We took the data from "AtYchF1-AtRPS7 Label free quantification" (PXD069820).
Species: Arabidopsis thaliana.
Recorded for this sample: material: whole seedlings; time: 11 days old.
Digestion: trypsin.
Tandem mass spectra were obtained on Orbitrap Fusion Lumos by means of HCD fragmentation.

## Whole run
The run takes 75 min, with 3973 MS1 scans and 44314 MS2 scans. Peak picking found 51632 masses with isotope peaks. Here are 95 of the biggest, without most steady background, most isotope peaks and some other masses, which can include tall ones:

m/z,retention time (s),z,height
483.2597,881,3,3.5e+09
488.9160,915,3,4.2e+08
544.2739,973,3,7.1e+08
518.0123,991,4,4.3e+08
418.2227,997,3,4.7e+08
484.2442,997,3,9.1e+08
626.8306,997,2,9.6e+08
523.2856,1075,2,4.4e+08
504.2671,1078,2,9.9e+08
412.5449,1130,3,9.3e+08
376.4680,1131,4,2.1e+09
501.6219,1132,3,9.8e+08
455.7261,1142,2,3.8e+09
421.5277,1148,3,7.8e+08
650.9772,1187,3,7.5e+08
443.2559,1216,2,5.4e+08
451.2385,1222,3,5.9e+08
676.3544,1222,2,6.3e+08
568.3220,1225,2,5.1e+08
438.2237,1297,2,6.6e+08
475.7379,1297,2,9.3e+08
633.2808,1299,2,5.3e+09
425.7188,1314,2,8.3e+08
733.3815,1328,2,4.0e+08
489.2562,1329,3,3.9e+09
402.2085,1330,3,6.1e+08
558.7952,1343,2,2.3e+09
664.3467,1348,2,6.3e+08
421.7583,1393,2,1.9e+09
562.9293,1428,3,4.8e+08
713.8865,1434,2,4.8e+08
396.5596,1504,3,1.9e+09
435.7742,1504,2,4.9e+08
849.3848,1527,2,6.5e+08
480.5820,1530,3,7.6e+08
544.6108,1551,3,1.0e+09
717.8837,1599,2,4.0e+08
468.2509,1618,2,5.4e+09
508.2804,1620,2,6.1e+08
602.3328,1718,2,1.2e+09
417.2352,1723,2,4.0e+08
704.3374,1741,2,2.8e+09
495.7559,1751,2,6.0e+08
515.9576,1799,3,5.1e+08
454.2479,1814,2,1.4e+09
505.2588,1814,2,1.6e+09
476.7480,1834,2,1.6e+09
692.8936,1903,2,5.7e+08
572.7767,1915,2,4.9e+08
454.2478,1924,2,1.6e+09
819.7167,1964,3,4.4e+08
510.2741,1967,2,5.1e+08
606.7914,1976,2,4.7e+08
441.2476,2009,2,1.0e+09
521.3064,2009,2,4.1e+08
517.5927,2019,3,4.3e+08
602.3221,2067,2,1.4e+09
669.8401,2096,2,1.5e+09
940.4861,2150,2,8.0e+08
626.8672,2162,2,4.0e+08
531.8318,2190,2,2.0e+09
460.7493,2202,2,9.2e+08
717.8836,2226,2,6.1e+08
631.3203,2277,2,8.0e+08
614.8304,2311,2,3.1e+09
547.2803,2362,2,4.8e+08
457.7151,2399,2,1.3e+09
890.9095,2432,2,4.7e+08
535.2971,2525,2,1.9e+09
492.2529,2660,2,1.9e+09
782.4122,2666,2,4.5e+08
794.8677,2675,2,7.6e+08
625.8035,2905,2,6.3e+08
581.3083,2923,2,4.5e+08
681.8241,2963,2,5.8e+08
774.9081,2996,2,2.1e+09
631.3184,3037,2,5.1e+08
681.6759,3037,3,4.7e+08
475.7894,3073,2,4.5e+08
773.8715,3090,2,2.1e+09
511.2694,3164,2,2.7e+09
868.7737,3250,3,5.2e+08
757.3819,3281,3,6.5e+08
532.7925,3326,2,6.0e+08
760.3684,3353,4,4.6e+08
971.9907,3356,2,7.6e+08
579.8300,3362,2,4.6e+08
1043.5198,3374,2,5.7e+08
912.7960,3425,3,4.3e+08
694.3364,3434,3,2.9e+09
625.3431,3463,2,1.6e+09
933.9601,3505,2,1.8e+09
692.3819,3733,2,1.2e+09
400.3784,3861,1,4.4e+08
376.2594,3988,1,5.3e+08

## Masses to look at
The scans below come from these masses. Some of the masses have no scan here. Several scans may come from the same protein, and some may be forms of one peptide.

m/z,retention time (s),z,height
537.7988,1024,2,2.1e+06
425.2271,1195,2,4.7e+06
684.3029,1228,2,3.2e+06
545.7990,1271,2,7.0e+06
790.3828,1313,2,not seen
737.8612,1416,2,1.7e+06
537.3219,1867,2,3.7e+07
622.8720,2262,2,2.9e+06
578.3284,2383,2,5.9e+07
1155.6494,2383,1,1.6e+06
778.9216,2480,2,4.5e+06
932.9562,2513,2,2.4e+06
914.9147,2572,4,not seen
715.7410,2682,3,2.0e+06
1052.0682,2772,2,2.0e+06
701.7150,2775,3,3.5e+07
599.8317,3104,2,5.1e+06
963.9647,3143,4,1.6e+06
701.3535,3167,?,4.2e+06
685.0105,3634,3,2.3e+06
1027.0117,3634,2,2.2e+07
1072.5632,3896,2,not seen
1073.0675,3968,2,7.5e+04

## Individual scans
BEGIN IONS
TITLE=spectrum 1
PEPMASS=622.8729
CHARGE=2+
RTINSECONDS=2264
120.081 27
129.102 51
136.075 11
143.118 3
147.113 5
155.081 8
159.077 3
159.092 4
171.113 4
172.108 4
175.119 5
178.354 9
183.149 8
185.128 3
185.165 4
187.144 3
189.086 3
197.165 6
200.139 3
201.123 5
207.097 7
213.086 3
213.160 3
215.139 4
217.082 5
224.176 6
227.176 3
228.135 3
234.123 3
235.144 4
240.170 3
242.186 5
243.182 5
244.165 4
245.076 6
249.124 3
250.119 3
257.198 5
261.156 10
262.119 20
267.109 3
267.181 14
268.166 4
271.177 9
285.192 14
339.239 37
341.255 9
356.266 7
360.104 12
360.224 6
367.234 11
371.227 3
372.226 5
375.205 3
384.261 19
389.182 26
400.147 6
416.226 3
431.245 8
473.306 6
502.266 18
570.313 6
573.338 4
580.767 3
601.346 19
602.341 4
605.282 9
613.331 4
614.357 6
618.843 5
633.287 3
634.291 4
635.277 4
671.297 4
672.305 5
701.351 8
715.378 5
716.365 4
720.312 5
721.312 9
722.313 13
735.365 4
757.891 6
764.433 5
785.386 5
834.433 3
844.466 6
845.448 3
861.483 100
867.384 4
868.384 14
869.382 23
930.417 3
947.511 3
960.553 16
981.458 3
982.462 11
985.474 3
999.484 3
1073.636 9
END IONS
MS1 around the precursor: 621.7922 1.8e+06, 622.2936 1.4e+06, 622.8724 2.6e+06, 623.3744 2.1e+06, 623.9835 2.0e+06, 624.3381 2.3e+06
Peak identities:
ion	m/z
y7	861.483
y1-H2O	129.102
int PYQ	389.182
b3	384.261
int PYQI	502.266
y8	960.553
b2	285.192
b2-H2O	267.181
b3-NH3	367.234
immonium Y	136.075
y2	261.156
y9	1073.636
y7++	431.245
a3	356.266
y4	473.306
parent-NH3++	614.357
y3	360.224
y1	147.113
int PYQIVN	715.378
a2	257.198
y6	764.433
b2-NH3	268.166
b1	172.108
Likeliest peptide: [+43.0058]-KLVPYQIVNK
Chance of being right: 0.50
Not ruled out: K[+43.0058]LVPYQIVNK [0.40]
Source protein: Heat shock 70 kDa protein BIP1 (BIP1, Q9LKR3) (or a close relative)

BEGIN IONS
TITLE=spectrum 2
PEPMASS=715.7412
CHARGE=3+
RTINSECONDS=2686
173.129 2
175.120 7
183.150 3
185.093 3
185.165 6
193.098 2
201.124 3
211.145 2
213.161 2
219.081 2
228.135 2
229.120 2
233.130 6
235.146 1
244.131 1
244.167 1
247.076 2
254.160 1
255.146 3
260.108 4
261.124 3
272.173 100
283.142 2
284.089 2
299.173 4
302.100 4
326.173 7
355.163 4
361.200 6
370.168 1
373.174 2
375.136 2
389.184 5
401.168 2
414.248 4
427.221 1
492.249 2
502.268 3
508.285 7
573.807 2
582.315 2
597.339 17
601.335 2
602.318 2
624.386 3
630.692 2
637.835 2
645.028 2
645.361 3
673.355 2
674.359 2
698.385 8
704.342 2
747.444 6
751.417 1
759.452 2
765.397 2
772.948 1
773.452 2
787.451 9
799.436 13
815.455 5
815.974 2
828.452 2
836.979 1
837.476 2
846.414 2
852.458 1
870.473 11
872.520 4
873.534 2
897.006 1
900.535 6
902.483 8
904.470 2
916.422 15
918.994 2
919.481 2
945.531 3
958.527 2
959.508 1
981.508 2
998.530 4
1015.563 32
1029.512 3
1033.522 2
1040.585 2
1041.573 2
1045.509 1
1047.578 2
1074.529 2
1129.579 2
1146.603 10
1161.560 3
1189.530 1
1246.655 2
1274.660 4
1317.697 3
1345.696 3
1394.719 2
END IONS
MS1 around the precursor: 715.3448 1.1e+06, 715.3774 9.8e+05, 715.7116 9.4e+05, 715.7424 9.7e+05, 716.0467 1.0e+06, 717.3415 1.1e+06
Peak identities:
ion	m/z
a2	185.165
y6	747.444
y16+++ 13C	645.361
b2	213.161
y13++ 13C	773.452
b5	601.335
y9	1047.578
y16+++	645.028
y14++ 13C	837.476
y16-NH3++	958.527
y14++	836.979
y4++	244.167
y13++	772.948
Likeliest peptide: LVPYQIVNK[+43.0058]DGKPYIQVK
Chance of being right: 0.15
Not ruled out: [+43.0058]-LVPYQIVNKDGKPYIQVK [0.10]; LVPYQIVNKDGK[+43.0058]PYIQVK [0.05]; LVPYQIVNKDGKPYIQVK[+43.0058] [0.05]; another sequence or form [0.65]
Source protein: Heat shock 70 kDa protein BIP1 (BIP1, Q9LKR3) (or a close relative), if the peptide is right

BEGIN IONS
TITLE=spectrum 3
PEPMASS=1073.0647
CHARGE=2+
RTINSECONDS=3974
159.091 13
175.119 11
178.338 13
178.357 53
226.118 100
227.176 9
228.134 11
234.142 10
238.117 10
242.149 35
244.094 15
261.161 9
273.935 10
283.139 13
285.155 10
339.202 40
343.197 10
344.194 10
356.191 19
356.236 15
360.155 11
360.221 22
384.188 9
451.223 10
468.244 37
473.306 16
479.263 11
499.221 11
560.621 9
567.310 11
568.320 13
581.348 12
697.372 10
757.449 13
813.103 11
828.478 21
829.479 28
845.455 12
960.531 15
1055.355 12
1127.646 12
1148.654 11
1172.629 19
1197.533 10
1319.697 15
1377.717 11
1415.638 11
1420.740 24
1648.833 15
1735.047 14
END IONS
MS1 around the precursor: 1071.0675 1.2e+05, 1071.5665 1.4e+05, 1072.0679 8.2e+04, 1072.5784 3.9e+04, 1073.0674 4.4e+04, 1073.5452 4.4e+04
Peak identities:
ion	m/z
int PQI	339.202
int PQIE	468.244
y8	829.479
y13	1420.740
y3	360.221
y11	1172.629
a4	356.191
y4	473.306
int AN[+0.9840]G	244.094
y12	1319.697
y15	1648.833
b5-H2O	479.263
a3	228.134
int PQIEV	567.310
y3-NH3	343.197
b3-H2O	238.117
b4	384.188
Likeliest peptide: GTPQIEVTFEVDAN[+0.9840]GILNVK
Chance of being right: 0.65
Not ruled out: another sequence or form [0.35]
Source protein: Heat shock 70 kDa protein BIP1 (BIP1, Q9LKR3) (or a close relative), if the peptide is right

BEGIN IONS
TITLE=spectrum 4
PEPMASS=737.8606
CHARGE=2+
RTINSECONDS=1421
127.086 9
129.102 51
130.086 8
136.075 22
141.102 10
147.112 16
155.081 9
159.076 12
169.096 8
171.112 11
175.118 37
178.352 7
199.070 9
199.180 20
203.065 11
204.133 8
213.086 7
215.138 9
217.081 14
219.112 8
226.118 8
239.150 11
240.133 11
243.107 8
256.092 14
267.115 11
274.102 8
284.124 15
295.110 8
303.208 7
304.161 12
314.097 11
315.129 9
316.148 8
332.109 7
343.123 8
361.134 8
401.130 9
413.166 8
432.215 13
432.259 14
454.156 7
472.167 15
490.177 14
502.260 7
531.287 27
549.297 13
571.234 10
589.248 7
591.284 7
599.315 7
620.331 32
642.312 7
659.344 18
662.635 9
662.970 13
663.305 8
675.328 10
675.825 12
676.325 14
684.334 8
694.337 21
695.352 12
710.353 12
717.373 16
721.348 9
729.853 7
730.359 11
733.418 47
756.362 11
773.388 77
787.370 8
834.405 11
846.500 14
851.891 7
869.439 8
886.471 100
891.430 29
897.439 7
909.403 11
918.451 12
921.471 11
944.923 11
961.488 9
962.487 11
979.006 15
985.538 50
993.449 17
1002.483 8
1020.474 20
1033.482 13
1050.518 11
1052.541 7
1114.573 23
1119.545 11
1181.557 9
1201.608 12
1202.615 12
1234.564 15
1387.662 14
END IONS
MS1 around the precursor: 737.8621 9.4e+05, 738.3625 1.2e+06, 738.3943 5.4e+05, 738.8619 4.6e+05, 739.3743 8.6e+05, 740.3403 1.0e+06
Peak identities:
ion	m/z
y7	886.471
y6	773.388
y8	985.538
y1	175.118
y4	531.287
y9	1114.573
y5	659.344
b5-H2O	472.167
b3-H2O	256.092
b5	490.177
y3	432.215
y10 13C	1202.615
y10	1201.608
b2	159.076
y2	304.161
int DSE-H2O	314.097
y6-NH3	756.362
b6-H2O	571.234
y7-NH3	869.439
b4	361.134
int SEV	316.148
b3	274.102
b4-H2O	343.123
y5-NH3	642.312
int DSE	332.109
b6	589.248
Likeliest peptide: ASDSEVLNQVQER
Chance of being right: 0.99
Source protein: DEAD-box ATP-dependent RNA helicase 56 (RH56, Q9LFN6) (or a close relative)

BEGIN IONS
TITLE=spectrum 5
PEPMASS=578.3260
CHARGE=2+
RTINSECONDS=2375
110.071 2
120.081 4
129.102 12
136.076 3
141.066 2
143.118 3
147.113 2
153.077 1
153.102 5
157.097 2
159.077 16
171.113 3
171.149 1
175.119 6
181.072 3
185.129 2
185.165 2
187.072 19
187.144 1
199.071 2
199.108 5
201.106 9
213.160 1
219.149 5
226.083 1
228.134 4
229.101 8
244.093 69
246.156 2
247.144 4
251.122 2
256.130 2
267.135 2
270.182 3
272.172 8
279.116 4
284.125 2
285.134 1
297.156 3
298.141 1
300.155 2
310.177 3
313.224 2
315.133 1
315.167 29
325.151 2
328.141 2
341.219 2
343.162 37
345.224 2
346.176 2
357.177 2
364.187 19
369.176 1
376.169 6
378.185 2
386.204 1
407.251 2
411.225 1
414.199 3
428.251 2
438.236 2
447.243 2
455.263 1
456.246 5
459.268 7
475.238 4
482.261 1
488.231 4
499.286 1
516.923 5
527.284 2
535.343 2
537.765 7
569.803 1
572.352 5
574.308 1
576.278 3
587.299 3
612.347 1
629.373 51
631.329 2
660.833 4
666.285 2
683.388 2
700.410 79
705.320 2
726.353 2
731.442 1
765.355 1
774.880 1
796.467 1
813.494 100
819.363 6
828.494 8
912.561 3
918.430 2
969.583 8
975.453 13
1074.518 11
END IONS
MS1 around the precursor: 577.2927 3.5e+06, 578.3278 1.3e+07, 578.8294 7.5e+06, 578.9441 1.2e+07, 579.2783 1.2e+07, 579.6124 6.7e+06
Peak identities:
ion	m/z
y8	813.494
y7	700.410
b3	244.093
y6	629.373
b4	343.162
a4	315.167
b2	187.072
a2	159.077
int GV-CO	129.102
y10	969.583
y4	459.268
y1	175.119
b5	456.246
y5	572.352
int LN	228.134
y9	912.561
int GL-CO	143.118
int GVI	270.182
int GL	171.113
y2	246.156
int AGVI	341.219
int VI-CO	185.165
int IA	185.129
b6	527.284
y3	345.224
int GV	157.097
b4-H2O	325.151
y8++	407.251
a5	428.251
b5-H2O	438.236
y7-NH3	683.388
y8-NH3	796.467
b3-H2O	226.083
a6	499.286
int VI	213.160
y6-NH3	612.347
Likeliest peptide: DAGVIAGLNVAR
Chance of being right: 0.99
Source protein: Heat shock 70 kDa protein BIP1 (BIP1, Q9LKR3) (or a close relative)
Apparently also in the isolation window: DAPMFVVGVNEHEYK/3 at m/z 578.94, with y1 147.113, b3 284.125, y2 310.177, y4 576.278, y5 705.320, y6 819.363, y7 918.430, y8 975.453, y9 1074.518

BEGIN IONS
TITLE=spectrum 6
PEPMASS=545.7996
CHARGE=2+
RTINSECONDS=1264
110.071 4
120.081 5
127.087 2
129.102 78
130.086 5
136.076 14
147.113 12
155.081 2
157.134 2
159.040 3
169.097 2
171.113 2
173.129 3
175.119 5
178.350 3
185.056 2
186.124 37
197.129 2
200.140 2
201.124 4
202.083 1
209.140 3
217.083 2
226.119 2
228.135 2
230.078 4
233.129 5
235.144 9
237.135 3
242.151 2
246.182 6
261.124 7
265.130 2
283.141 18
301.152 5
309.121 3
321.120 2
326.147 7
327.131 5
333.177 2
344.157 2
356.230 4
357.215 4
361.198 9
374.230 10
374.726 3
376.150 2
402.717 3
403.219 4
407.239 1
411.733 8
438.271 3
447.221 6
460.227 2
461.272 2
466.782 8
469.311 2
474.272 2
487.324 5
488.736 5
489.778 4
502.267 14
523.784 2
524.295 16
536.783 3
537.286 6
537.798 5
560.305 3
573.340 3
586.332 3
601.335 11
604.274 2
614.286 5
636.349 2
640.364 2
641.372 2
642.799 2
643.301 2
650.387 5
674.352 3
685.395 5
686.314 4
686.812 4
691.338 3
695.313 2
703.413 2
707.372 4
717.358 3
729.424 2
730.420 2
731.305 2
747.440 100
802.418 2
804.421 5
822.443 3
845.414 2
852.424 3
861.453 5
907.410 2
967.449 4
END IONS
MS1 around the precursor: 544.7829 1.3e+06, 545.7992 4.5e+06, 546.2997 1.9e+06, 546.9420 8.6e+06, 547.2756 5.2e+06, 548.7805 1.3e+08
Peak identities:
ion	m/z
y6	747.440
y1-H2O	129.102
int PYIQ	502.267
immonium Y	136.076
y1	147.113
int PYIQV	601.335
y8++	466.782
b3-H2O	326.147
y2	246.182
parent-NH3++	537.286
y4	487.324
y5	650.387
b3-NH3	327.131
y1-NH3	130.086
y3-NH3	357.215
y3-H2O	356.230
y7++	438.271
b6	717.358
b1	159.040
y6-NH3	730.420
b7	845.414
b5	604.274
y4-H2O	469.311
b3	344.157
Likeliest peptide: [+43.0058]-DGKPYIQVK
Chance of being right: 0.85
Not ruled out: another sequence or form [0.15]
Source protein: Heat shock 70 kDa protein BIP1 (BIP1, Q9LKR3) (or a close relative)

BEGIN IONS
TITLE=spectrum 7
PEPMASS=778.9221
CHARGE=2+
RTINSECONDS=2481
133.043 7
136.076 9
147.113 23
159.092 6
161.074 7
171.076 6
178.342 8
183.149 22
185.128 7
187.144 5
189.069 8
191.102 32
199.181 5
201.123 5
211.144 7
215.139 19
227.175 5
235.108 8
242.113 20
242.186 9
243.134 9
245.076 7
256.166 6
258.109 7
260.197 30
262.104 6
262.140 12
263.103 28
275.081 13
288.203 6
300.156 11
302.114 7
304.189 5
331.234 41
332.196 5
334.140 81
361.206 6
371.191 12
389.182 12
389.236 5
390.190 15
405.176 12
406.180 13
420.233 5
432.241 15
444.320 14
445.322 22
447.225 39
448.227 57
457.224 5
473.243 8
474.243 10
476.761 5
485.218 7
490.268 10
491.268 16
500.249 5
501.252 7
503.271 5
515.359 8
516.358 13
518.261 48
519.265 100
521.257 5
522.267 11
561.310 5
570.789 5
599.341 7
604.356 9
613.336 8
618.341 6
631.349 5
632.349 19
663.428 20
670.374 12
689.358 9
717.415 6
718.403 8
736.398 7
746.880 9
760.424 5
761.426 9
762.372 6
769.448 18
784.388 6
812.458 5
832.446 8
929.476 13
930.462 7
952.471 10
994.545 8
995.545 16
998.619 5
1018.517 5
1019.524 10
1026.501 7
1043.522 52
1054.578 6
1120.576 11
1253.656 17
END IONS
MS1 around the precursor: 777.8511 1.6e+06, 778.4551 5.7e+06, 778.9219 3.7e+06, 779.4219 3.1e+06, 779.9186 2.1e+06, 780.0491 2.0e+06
Peak identities:
ion	m/z
b9	1043.522
y2	191.102
b7	769.448
b11	1253.656
b8	929.476
b6	670.374
b9++	522.267
b2	242.186
b5	599.341
b9-NH3	1026.501
immonium C(cam)	133.043
y3	304.189
b10++	570.789
Likeliest peptide: LKEVEAVC[+57.0215]NPIITA
Chance of being right: 0.90
Source protein: Heat shock 70 kDa protein BIP1 (BIP1, Q9LKR3) (or a close relative)

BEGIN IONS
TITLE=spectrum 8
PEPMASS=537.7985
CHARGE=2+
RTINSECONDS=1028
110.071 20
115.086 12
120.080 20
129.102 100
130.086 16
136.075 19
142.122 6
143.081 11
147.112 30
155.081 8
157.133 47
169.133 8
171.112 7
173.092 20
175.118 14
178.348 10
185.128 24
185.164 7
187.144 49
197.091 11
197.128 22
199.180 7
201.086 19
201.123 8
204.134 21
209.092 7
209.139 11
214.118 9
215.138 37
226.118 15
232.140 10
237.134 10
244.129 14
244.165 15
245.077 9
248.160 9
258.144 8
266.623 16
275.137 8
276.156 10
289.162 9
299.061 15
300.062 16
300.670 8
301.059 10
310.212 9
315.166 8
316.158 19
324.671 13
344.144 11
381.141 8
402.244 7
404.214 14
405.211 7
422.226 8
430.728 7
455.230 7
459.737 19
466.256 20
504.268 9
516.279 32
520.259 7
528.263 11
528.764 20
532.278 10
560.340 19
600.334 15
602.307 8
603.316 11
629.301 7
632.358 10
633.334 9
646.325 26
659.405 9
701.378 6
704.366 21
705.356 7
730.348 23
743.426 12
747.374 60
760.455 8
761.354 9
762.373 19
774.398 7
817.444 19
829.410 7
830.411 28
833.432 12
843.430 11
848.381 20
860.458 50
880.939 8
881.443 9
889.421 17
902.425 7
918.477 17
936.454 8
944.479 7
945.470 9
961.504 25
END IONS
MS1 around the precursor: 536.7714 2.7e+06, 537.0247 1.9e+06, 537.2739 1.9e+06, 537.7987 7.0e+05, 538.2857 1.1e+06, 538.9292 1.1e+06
Peak identities:
ion	m/z
y6	747.374
y7	860.458
a2	187.144
b2	215.138
y5	646.325
y8	961.504
y6-NH3	730.348
b2-H2O	197.128
y1	175.118
y7-NH3	843.430
y4	532.278
y2	232.140
b3-H2O	310.212
y5-NH3	629.301
y7++	430.728
y8-NH3	944.479
Likeliest peptide: ITITNEK[+43.0058]GR
Chance of being right: 0.85
Not ruled out: another sequence or form [0.15]
Source protein: Heat shock 70 kDa protein BIP1 (BIP1, Q9LKR3) (or a close relative)

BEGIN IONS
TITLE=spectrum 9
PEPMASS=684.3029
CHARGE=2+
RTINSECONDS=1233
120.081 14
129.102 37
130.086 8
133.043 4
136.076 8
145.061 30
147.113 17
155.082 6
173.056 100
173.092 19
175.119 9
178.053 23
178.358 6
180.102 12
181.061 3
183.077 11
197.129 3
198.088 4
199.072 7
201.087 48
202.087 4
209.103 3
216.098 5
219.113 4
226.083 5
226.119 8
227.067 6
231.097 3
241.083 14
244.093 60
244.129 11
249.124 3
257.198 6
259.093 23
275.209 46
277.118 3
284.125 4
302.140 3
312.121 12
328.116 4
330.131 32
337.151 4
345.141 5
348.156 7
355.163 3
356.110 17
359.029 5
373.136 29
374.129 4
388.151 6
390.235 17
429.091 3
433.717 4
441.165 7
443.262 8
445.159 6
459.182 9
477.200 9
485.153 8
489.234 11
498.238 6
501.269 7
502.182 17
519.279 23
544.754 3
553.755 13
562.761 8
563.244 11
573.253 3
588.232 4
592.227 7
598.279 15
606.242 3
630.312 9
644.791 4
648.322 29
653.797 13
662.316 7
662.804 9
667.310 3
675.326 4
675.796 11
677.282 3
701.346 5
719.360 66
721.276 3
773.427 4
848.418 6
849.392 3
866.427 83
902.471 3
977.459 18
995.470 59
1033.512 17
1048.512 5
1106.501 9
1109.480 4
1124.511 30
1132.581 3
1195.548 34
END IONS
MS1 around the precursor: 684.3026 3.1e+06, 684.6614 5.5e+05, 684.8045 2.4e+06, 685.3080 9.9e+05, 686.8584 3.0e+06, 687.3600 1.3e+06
Peak identities:
ion	m/z
b1	173.056
y7	866.427
y6	719.360
b2	244.093
y8	995.470
int AE	201.087
y2	275.209
y1-H2O	129.102
y10	1195.548
int AEE	330.131
y9	1124.511
a1	145.061
y5	648.322
b3	373.136
int EE	259.093
y4	519.279
int AE-CO	173.092
y8-H2O	977.459
b4	502.182
y3	390.235
y1	147.113
y10++	598.279
immonium F	120.081
int EE-H2O	241.083
y9-H2O++	553.755
int AEE-H2O	312.121
int AE-H2O	183.077
int DK	244.129
parent-NH3++	675.796
y8-H2O++	489.234
int AEEF	477.200
y5-H2O	630.312
y9-H2O	1106.501
y9++	562.761
y1-NH3	130.086
y4-H2O	501.269
int EFA	348.156
y2-H2O	257.198
y7-H2O	848.418
y8++	498.238
int AEED	445.159
y6-H2O	701.346
a3	345.141
b2-H2O	226.083
a2	216.098
y7++	433.717
int FA	219.113
int EF	277.118
int EF-CO	249.124
int EE-CO	231.097
Likeliest peptide: [+43.0058]-EAEEFAEEDKK
Chance of being right: 0.90
Source protein: Heat shock 70 kDa protein BIP1 (BIP1, Q9LKR3) (or a close relative)

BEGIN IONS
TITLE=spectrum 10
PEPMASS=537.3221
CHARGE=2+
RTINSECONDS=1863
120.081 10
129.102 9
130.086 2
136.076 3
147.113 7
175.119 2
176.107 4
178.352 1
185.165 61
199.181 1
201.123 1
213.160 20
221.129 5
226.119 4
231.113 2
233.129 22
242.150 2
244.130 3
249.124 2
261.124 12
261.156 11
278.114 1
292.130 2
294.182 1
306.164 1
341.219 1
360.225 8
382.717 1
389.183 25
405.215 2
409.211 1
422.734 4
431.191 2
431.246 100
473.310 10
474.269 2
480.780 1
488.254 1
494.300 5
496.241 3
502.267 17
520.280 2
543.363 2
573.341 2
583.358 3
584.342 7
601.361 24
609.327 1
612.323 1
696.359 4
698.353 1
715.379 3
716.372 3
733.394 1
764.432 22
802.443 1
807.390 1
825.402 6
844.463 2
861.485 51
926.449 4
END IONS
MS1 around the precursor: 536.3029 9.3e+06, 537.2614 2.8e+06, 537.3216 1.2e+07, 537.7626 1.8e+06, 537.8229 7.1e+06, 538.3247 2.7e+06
Peak identities:
ion	m/z
y7++	431.246
a2	185.165
y7	861.485
int PYQ	389.183
y6	764.432
int PY-CO	233.129
b2	213.160
int PYQI	502.267
int PY	261.124
y2	261.156
y4	473.310
y1-H2O	129.102
y3	360.225
y1	147.113
y5-NH3	584.342
y7-NH3++	422.734
immonium Y	136.076
int PYQIVN	715.379
y2-NH3	244.130
y7-NH3	844.463
int YQ	292.130
y1-NH3	130.086
int QI	242.150
int YQI	405.215
int QIV	341.219
int VPYQ	488.254
y8++	480.780
y6++	382.717
Likeliest peptide: LVPYQIVNK
Chance of being right: 0.99
Source protein: Heat shock 70 kDa protein BIP1 (BIP1, Q9LKR3) (or a close relative)
Apparently also in the isolation window: FTESISFDK/2 at m/z 537.26, with b2 249.124, y3 409.211, y4 496.241, y5 609.327, y6 696.359, y7 825.402, y8 926.449

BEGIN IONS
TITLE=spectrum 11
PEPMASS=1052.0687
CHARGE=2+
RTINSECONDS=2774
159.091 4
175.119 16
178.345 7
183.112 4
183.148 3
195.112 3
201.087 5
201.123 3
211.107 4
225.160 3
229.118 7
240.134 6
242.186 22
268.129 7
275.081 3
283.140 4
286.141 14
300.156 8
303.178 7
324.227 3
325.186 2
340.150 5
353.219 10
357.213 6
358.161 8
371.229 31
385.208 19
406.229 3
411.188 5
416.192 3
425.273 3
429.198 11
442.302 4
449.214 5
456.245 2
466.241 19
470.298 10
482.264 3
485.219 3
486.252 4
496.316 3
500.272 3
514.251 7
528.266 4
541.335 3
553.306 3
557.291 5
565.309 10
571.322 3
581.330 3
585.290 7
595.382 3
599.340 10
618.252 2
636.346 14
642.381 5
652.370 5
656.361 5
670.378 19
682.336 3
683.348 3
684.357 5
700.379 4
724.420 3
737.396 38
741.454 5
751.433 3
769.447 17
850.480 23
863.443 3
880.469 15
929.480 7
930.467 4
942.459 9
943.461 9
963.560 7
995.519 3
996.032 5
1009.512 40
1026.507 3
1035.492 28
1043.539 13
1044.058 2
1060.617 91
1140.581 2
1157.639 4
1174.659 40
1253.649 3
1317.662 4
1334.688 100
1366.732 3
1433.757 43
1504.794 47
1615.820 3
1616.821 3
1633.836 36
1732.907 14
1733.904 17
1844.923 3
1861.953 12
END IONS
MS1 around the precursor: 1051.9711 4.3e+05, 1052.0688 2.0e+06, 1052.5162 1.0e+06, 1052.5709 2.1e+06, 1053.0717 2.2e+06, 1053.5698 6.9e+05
Compared with scan 7, this peptide measures about 546.29 Da heavier. Shared peaks include scan 7's b2, b5, b6, b7, b8 and b11. Moved by the same mass: that scan's y2 to 737.396 (y6 here), y3 to 850.480 (y7 here).
Peak identities:
ion	m/z
y11	1334.688
y9	1060.617
y13	1504.794
y12	1433.757
y10	1174.659
y6	737.396
y14	1633.836
b3	371.229
y7	850.480
b2	242.186
y3	466.241
b6	670.378
y15 13C	1733.904
b7	769.447
y1	175.119
y15	1732.907
y5	636.346
y16	1861.953
int EVEA	429.198
b5	599.340
b4	470.298
b3-H2O	353.219
y4	565.309
int EVE	358.161
int VEA	300.156
y8	963.560
int EV	229.118
b8	929.480
y2	303.178
int KEV	357.213
int EVE-H2O	340.150
b6-H2O	652.370
a7	741.454
y3-NH3	449.214
int EA	201.087
a6	642.381
y11-NH3	1317.662
a4	442.302
int KEVE	486.252
y10-NH3	1157.639
int EV-H2O	211.107
int C[+57.0215]N	275.081
int EV-CO	201.123
y14-NH3	1616.821
b2-NH3	225.160
int PIITA	496.316
y16-NH3	1844.923
y17++	995.519
int PIITAV	595.382
b11	1253.649
b5-H2O	581.330
int PII	324.227
int C[+57.0215]NPI	485.219
b7-H2O	751.433
int PIIT	425.273
b12	1366.732
y14-H2O	1615.820
b10	1140.581
int NPI	325.186
Likeliest peptide: LKEVEAVC[+57.0215]NPIITAVYQR
Chance of being right: 0.99
Source protein: Heat shock 70 kDa protein BIP1 (BIP1, Q9LKR3) (or a close relative)

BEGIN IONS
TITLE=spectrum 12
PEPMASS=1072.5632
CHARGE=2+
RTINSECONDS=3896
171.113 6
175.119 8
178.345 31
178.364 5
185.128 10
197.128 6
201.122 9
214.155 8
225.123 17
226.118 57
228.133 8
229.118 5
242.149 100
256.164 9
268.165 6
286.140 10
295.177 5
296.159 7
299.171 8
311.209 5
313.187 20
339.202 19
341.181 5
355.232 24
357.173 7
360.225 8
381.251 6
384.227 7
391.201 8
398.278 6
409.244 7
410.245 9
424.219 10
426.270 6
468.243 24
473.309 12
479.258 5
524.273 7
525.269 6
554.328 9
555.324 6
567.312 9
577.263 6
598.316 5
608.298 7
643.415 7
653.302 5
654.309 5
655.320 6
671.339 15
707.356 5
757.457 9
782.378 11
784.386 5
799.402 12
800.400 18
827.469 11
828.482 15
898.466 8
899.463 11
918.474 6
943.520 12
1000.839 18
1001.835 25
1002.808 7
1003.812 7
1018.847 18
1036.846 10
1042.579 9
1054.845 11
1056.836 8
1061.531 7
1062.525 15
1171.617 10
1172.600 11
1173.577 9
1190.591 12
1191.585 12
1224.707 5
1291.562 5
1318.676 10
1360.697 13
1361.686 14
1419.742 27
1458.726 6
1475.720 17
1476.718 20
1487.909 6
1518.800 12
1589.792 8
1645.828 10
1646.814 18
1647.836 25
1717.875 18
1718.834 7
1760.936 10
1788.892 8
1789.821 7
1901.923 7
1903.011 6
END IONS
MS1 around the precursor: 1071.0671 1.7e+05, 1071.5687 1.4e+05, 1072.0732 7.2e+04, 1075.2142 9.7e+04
Peak identities:
ion	m/z
y13	1419.742
y15	1647.836
y8	828.482
y9	943.520
y14	1518.800
y4	473.309
y11	1171.617
y12	1318.676
y16	1760.936
y10	1042.579
y7	757.457
a3	228.133
y3	360.225
b6-H2O	608.298
y6	643.415
b5-H2O	479.258
Likeliest peptide: GTPQIEVTFEVDANGILNVK
Chance of being right: 0.99
Source protein: Heat shock 70 kDa protein BIP1 (BIP1, Q9LKR3) (or a close relative)
Apparently also in the isolation window: IQLAAGIDGIQYVQFDYVK/2 at m/z 1071.07, with b2 242.149, b3 355.232, y3 409.244, b4 426.270, y4 524.273, b6 554.328, y5 671.339, y7 898.466, y8 1061.531

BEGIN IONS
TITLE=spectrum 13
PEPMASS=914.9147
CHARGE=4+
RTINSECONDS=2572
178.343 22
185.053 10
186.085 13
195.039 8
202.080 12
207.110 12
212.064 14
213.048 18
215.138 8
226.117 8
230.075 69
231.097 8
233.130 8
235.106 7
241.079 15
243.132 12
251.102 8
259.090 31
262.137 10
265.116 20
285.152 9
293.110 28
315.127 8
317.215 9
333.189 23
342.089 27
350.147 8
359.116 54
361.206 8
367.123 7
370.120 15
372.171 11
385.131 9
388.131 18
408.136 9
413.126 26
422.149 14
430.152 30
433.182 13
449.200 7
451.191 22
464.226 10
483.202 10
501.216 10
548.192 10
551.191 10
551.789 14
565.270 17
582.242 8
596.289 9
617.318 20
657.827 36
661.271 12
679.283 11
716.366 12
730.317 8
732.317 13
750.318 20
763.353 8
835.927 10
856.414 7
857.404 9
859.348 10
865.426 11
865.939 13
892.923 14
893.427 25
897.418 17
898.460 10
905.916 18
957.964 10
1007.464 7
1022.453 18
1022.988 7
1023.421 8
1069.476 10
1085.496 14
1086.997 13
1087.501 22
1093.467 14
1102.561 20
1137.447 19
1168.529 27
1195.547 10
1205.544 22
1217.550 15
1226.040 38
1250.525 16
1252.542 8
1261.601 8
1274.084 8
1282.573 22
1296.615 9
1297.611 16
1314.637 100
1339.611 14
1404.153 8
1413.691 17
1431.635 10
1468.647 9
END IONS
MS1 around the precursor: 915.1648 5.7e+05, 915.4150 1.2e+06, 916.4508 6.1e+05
Peak identities:
ion	m/z
y13	1314.637
b2	230.075
b3	359.116
y22++	1226.040
y13++	657.827
b4	430.152
y21++	1168.529
b3-NH3	342.089
b4-NH3	413.126
y23++	1282.573
y20++ 13C	1087.501
y11	1102.561
y6	617.318
b2-NH3	213.048
int EEE	388.131
y13-NH3	1297.611
int EEE-H2O	370.120
y11++	551.789
b2-H2O	212.064
int YEE	422.149
y20++	1086.997
a2	202.080
int EEL	372.171
int YEEE	551.191
int EEEL	501.216
y16++	835.927
y18++	957.964
int DYE	408.136
y3	317.215
int NEA	315.127
y23-NH3++	1274.084
Likeliest peptide: DNEAYEEELLDYEEEDEKVPDSGNKVNGEAVK
Chance of being right: 0.90
Source protein: DEAD-box ATP-dependent RNA helicase 56 (RH56, Q9LFN6)

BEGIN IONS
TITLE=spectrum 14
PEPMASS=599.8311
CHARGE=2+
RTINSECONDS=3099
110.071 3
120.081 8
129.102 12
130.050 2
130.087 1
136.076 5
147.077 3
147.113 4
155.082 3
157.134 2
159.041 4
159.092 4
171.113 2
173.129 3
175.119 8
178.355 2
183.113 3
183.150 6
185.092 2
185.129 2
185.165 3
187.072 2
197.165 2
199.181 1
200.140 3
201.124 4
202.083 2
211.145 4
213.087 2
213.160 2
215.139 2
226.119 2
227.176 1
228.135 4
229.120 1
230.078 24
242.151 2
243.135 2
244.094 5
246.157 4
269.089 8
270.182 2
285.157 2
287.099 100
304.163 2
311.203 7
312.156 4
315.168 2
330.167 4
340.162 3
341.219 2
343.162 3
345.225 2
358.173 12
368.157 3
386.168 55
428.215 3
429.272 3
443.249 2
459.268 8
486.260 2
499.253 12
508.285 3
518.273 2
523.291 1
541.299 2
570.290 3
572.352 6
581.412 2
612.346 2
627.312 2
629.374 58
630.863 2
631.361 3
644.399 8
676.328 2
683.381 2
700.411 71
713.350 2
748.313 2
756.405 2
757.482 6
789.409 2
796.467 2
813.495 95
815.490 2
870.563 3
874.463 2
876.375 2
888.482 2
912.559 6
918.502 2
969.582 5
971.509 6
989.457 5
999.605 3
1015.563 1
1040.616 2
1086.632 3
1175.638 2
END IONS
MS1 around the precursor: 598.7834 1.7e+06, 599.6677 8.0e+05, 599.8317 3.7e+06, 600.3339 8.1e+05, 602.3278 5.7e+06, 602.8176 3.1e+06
Compared with scan 5, the neutral mass is about 43.01 Da heavier. The peaks in common include that scan's y3, y4, y5, y6, y7, y8, y9 and y10. Moved by the same mass: scan 5's b2 to 230.078, b3 to 287.099, b4 to 386.168, b5 to 499.253, b6 to 570.290.
Peak identities:
ion	m/z
b3	287.099
y8	813.495
y7	700.411
y6	629.374
b4	386.168
b2	230.078
a4	358.173
b5	499.253
y4	459.268
b3-H2O	269.089
y1	175.119
y5	572.352
y9	912.559
y10	969.582
y2	246.157
int LN	228.135
b1	159.041
b4-H2O	368.157
int LN-CO	200.140
int VI-CO	185.165
b6	570.290
int GVI	270.182
int IA	185.129
int AGVI	341.219
int IAG	242.151
int GLN	285.157
y7-NH3	683.381
int VI	213.160
y8-NH3	796.467
int IA-CO	157.134
y11	1040.616
a2	202.083
y6-NH3	612.346
int GL	171.113
y3	345.225
b7	627.312
Likeliest peptide: [+43.0058]-DAGVIAGLNVAR
Chance of being right: 0.85
Not ruled out: another sequence or form [0.15]
Source protein: Heat shock 70 kDa protein BIP1 (BIP1, Q9LKR3) (or a close relative)

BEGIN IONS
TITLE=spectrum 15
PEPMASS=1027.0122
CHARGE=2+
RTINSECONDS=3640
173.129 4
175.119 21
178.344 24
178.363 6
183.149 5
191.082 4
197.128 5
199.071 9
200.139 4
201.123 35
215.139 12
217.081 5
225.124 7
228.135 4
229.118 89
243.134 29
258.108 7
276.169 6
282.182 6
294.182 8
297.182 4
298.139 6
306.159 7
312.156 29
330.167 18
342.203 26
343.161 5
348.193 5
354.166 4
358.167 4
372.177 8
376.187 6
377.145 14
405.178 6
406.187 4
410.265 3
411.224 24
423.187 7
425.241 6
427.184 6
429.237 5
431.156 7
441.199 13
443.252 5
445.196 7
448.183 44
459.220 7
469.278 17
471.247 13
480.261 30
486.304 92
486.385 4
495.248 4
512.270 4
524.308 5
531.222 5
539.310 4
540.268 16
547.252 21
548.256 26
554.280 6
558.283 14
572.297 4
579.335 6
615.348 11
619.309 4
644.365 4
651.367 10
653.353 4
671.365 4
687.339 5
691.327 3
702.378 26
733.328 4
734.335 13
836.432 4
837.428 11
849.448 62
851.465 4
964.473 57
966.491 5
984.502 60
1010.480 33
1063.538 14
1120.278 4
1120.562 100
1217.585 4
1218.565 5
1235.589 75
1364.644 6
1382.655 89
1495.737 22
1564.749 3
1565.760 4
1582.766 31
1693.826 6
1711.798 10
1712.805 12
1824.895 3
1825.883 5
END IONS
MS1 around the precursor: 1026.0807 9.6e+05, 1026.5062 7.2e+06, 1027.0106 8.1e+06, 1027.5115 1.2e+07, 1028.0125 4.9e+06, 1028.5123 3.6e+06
Peak identities:
ion	m/z
y10	1120.562
y4	486.304
b2	229.118
y12	1382.655
y11	1235.589
y7	849.448
y8	964.473
a2	201.123
y14	1582.766
int IES-H2O	312.156
int EI	243.134
y6	702.378
b3	342.203
y13	1495.737
y1	175.119
int IES	330.167
y4-NH3	469.278
b5-H2O	540.268
y9	1063.538
b5	558.283
b4	471.247
int LT	215.139
y15 13C	1712.805
y5	615.348
y15	1711.798
int ES-H2O	199.071
int EIE	372.177
int EI-H2O	225.124
y12-H2O	1364.644
y15-H2O	1693.826
y2	276.169
int LFD	376.187
int SLF	348.193
a4	443.252
int LT-H2O	197.128
y11-NH3	1218.565
int ES	217.081
y16 13C	1825.883
int EIE-H2O	354.166
b6	671.365
y11-H2O	1217.585
b6-H2O	653.353
y14-NH3	1565.760
y14-H2O	1564.749
y16	1824.895
Likeliest peptide: VEIESLFDGVDFSEPLTR
Chance of being right: 0.99
Source protein: Heat shock 70 kDa protein BIP1 (BIP1, Q9LKR3) (or a close relative)

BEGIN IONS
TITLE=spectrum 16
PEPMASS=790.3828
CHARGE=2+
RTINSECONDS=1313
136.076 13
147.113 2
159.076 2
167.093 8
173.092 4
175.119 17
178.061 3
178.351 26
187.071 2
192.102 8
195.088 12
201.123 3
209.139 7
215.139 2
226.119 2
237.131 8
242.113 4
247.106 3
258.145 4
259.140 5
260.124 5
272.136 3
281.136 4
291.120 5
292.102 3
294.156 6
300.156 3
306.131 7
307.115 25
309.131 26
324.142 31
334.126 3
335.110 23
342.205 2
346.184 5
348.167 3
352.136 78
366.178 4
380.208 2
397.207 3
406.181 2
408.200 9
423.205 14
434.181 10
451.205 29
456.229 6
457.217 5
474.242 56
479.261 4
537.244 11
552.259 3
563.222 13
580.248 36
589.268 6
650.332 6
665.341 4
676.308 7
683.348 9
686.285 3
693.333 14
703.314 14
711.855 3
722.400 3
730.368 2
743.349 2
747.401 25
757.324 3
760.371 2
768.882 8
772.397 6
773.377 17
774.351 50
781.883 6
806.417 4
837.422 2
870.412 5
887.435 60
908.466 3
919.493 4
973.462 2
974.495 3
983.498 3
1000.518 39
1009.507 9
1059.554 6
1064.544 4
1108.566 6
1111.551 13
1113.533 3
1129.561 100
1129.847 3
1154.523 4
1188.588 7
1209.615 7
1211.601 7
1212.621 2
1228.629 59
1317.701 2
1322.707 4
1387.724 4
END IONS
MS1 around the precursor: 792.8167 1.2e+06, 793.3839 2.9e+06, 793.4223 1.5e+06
Peak identities:
ion	m/z
y10	1129.561
b3	352.136
y8	887.435
y11	1228.629
y4	474.242
y7	774.351
y9	1000.518
b5	580.248
a3	324.142
b4	451.205
b3-NH3	335.110
y1	175.119
y6	703.314
b6	693.333
b5-NH3	563.222
y10-H2O	1111.551
int GH	195.088
b4-NH3	434.181
y12++	683.348
int GH-CO	167.093
b6-NH3	676.308
y11-NH3	1211.601
int GHV	294.156
y5	589.268
y4-H2O	456.229
y4-NH3	457.217
y8-NH3	870.412
y3	346.184
a6	665.341
b7	806.417
int HVEI	479.261
int HVE	366.178
y6-NH3	686.285
y7-NH3	757.324
y9-NH3	983.498
b3-H2O	334.126
y2-NH3	272.136
int HVE-H2O	348.167
y13++	711.855
int VEI	342.205
Likeliest peptide: [+43.0058]-NGHVEIIANDQGNR
Chance of being right: 0.90
Source protein: Heat shock 70 kDa protein BIP1 (BIP1, Q9LKR3) (or a close relative)

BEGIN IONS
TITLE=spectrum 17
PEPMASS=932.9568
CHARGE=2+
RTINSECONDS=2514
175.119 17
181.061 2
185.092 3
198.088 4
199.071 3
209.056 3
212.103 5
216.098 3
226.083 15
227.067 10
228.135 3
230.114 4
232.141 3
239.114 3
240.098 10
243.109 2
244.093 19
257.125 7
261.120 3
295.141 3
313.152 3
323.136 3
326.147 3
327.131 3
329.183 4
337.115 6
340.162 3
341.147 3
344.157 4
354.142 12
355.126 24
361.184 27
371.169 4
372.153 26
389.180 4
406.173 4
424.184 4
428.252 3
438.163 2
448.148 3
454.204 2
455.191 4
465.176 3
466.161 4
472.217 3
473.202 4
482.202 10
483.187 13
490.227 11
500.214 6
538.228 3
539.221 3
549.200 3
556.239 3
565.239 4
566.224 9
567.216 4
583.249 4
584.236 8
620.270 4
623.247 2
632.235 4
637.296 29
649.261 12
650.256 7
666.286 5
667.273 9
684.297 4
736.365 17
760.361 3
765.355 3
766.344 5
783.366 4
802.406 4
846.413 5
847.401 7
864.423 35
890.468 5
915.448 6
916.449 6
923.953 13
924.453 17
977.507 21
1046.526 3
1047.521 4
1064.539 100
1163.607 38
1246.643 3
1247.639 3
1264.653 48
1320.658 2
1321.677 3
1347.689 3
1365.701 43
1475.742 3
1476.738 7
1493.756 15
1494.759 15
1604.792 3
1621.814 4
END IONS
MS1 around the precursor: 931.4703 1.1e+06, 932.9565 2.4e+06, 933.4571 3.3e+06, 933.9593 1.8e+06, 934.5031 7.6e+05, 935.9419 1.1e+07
Peak identities:
ion	m/z
y9	1064.539
y11	1264.653
y12	1365.701
y10	1163.607
y7	864.423
y5	637.296
y3	361.184
b3	372.153
b3-NH3	355.126
y8	977.507
b2	244.093
y1	175.119
parent-H2O++ 13C	924.453
y6	736.365
y13 13C	1494.759
y13	1493.756
b2-H2O	226.083
b4-NH3	483.187
parent-H2O++	923.953
b3-H2O	354.142
y4	490.227
b2-NH3	227.067
b4-H2O	482.202
b5-NH3	584.236
y7-NH3	847.401
y13-NH3	1476.738
int QQ	257.125
b4	500.214
int QT-H2O	212.103
y7-H2O	846.413
int SIQ	329.183
a3	344.157
y5-NH3	620.270
b6-H2O	684.297
y4-NH3	473.202
b7-H2O	783.366
y9-NH3	1047.521
y14	1621.814
y14-H2O++	802.406
b5-H2O	583.249
int QT	230.114
int VSIQ	428.252
y12-H2O	1347.689
y14-NH3	1604.792
y9-H2O	1046.526
a2	216.098
y13-H2O	1475.742
y11-NH3	1247.639
int QV	228.135
y4-H2O	472.217
y11-H2O	1246.643
Likeliest peptide: QDQQTTVSIQVFEGER
Chance of being right: 0.99
Source protein: Heat shock 70 kDa protein BIP1 (BIP1, Q9LKR3) (or a close relative)

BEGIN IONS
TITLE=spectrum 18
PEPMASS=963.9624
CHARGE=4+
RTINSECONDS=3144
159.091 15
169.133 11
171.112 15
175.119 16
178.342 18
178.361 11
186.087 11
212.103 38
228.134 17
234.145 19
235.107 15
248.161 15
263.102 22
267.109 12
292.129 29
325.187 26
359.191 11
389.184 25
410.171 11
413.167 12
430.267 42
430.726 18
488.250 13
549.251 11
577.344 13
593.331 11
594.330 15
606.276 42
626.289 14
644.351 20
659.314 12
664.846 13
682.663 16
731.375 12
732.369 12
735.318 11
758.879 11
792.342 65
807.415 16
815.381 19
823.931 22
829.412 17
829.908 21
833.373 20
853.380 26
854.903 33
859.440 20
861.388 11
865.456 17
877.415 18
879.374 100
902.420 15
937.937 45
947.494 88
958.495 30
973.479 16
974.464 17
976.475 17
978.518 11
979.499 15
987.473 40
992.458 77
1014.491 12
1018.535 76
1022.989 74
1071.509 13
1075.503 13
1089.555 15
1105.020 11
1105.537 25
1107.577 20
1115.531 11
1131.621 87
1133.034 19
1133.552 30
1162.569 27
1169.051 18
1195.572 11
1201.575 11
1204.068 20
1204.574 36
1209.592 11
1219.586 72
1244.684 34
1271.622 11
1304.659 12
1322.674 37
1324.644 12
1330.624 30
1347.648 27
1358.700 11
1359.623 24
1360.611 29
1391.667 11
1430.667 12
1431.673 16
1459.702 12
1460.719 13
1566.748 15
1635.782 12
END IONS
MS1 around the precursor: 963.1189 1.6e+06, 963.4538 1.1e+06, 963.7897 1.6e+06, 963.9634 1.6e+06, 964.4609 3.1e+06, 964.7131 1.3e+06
Peak identities:
ion	m/z
y9	879.374
y10	992.458
b19++	1022.989
y13	1219.586
y8	792.342
b17++	937.937
y6	606.276
b18++	987.473
b23++ 13C	1204.574
int AYG	292.129
y12	1162.569
y14	1347.648
b7	853.380
y11	1105.537
b2	263.102
b23++	1204.068
b21++	1133.034
int GGI	228.134
b16++	902.420
a2	235.107
y2	248.161
int PDEA	413.167
y13-H2O	1201.575
b23-NH3++	1195.572
y7	735.318
b3	410.171
y5	549.251
y3-H2O	359.191
Likeliest peptide: DFFEGKEPNKGVNPDEAVAYGAAVQGGILSGEGGDETK
Chance of being right: 0.99
Source protein: Heat shock 70 kDa protein BIP1 (BIP1, Q9LKR3) (or a close relative)

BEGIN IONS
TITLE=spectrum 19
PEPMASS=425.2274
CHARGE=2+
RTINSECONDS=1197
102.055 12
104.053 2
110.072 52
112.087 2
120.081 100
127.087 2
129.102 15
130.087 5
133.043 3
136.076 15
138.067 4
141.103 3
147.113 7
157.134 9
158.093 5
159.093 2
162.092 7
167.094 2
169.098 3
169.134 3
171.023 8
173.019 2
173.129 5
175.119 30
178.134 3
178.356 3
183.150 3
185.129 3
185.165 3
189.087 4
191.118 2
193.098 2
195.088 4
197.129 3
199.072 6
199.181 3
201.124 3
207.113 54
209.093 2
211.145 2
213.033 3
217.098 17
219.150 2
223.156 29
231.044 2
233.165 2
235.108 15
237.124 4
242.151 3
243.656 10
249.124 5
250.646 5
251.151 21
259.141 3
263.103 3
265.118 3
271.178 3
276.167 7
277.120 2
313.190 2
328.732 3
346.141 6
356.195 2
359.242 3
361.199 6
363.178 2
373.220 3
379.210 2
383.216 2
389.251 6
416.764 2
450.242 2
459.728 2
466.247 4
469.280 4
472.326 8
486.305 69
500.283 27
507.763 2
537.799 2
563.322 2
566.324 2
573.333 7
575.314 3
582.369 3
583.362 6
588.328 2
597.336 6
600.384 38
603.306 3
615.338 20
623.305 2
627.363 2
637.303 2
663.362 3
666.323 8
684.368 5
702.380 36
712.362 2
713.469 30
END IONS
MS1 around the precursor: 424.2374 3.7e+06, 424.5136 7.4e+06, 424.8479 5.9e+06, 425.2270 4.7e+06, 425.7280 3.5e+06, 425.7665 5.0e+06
Compared with scan 15, this peptide measures about 1203.57 Da lighter. Shared peaks include scan 15's y1, y2, y4 and y6.
Peak identities:
ion	m/z
immonium F	120.081
y4	486.305
a2	207.113
y6	702.380
y1	175.119
b2-H2O	217.098
b2	235.108
immonium E	102.055
y4++	243.656
y2	276.167
b3-H2O	346.141
y3	389.251
y5-H2O	597.336
y6-H2O	684.368
y1-NH3	158.093
y4-NH3	469.280
y2-NH3	259.141
int PL-CO	183.150
int PL	211.145
immonium R-NH3	112.087
Likeliest peptide: FSEPLTR
Chance of being right: 0.99
Source protein: Heat shock 70 kDa protein BIP1 (BIP1, Q9LKR3) (or a close relative)

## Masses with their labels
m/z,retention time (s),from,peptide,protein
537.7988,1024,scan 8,ITITNEK[+43.0058]GR,BIP1 (or a close relative)
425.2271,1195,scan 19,FSEPLTR,BIP1 (or a close relative)
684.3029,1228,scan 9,[+43.0058]-EAEEFAEEDKK,BIP1 (or a close relative)
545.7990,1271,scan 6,[+43.0058]-DGKPYIQVK,BIP1 (or a close relative)
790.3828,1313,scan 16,[+43.0058]-NGHVEIIANDQGNR,BIP1 (or a close relative)
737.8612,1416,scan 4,ASDSEVLNQVQER,RH56 (or a close relative)
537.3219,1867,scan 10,LVPYQIVNK,BIP1 (or a close relative)
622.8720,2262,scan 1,[+43.0058]-KLVPYQIVNK (site uncertain),BIP1 (or a close relative)
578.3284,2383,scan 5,DAGVIAGLNVAR,BIP1 (or a close relative)
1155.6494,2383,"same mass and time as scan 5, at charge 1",DAGVIAGLNVAR,BIP1 (or a close relative)
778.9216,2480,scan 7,LKEVEAVC[+57.0215]NPIITA,BIP1 (or a close relative)
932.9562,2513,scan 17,QDQQTTVSIQVFEGER,BIP1 (or a close relative)
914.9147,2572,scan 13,DNEAYEEELLDYEEEDEKVPDSGNKVNGEAVK,RH56
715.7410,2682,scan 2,LVPYQIVNK[+43.0058]DGKPYIQVK (only a guess),"BIP1 (or a close relative), if the peptide is right"
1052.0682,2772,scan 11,LKEVEAVC[+57.0215]NPIITAVYQR,BIP1 (or a close relative)
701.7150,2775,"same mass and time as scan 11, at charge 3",LKEVEAVC[+57.0215]NPIITAVYQR,BIP1 (or a close relative)
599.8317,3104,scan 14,[+43.0058]-DAGVIAGLNVAR,BIP1 (or a close relative)
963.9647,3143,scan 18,DFFEGKEPNKGVNPDEAVAYGAAVQGGILSGEGGDETK,BIP1 (or a close relative)
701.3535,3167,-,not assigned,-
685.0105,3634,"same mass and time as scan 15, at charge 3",VEIESLFDGVDFSEPLTR,BIP1 (or a close relative)
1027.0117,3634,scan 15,VEIESLFDGVDFSEPLTR,BIP1 (or a close relative)
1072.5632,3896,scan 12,GTPQIEVTFEVDANGILNVK,BIP1 (or a close relative)
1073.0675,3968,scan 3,GTPQIEVTFEVDAN[+0.9840]GILNVK (uncertain),"BIP1 (or a close relative), if the peptide is right"

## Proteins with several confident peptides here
- Scans 1, 5, 6, 7, 8, 9, 10, 11, 12, 14, 15, 16, 17, 18 and 19: 14 peptides of Heat shock 70 kDa protein BIP1 (BIP1, Q9LKR3). These scans cover residues 54-67, 119-137, 192-203, 313-330, 383-420, 463-478, 501-520, 532-540, 552-562 and 628-645 of its 669 residues. Each could also come from a close relative. Scans 2 and 3 may belong here too.
- Scans 4 and 13: 2 peptides of DEAD-box ATP-dependent RNA helicase 56 (RH56, Q9LFN6). These scans cover residues 6-37 and 395-407 of its 427 residues. 1 of the peptides could also come from a close relative.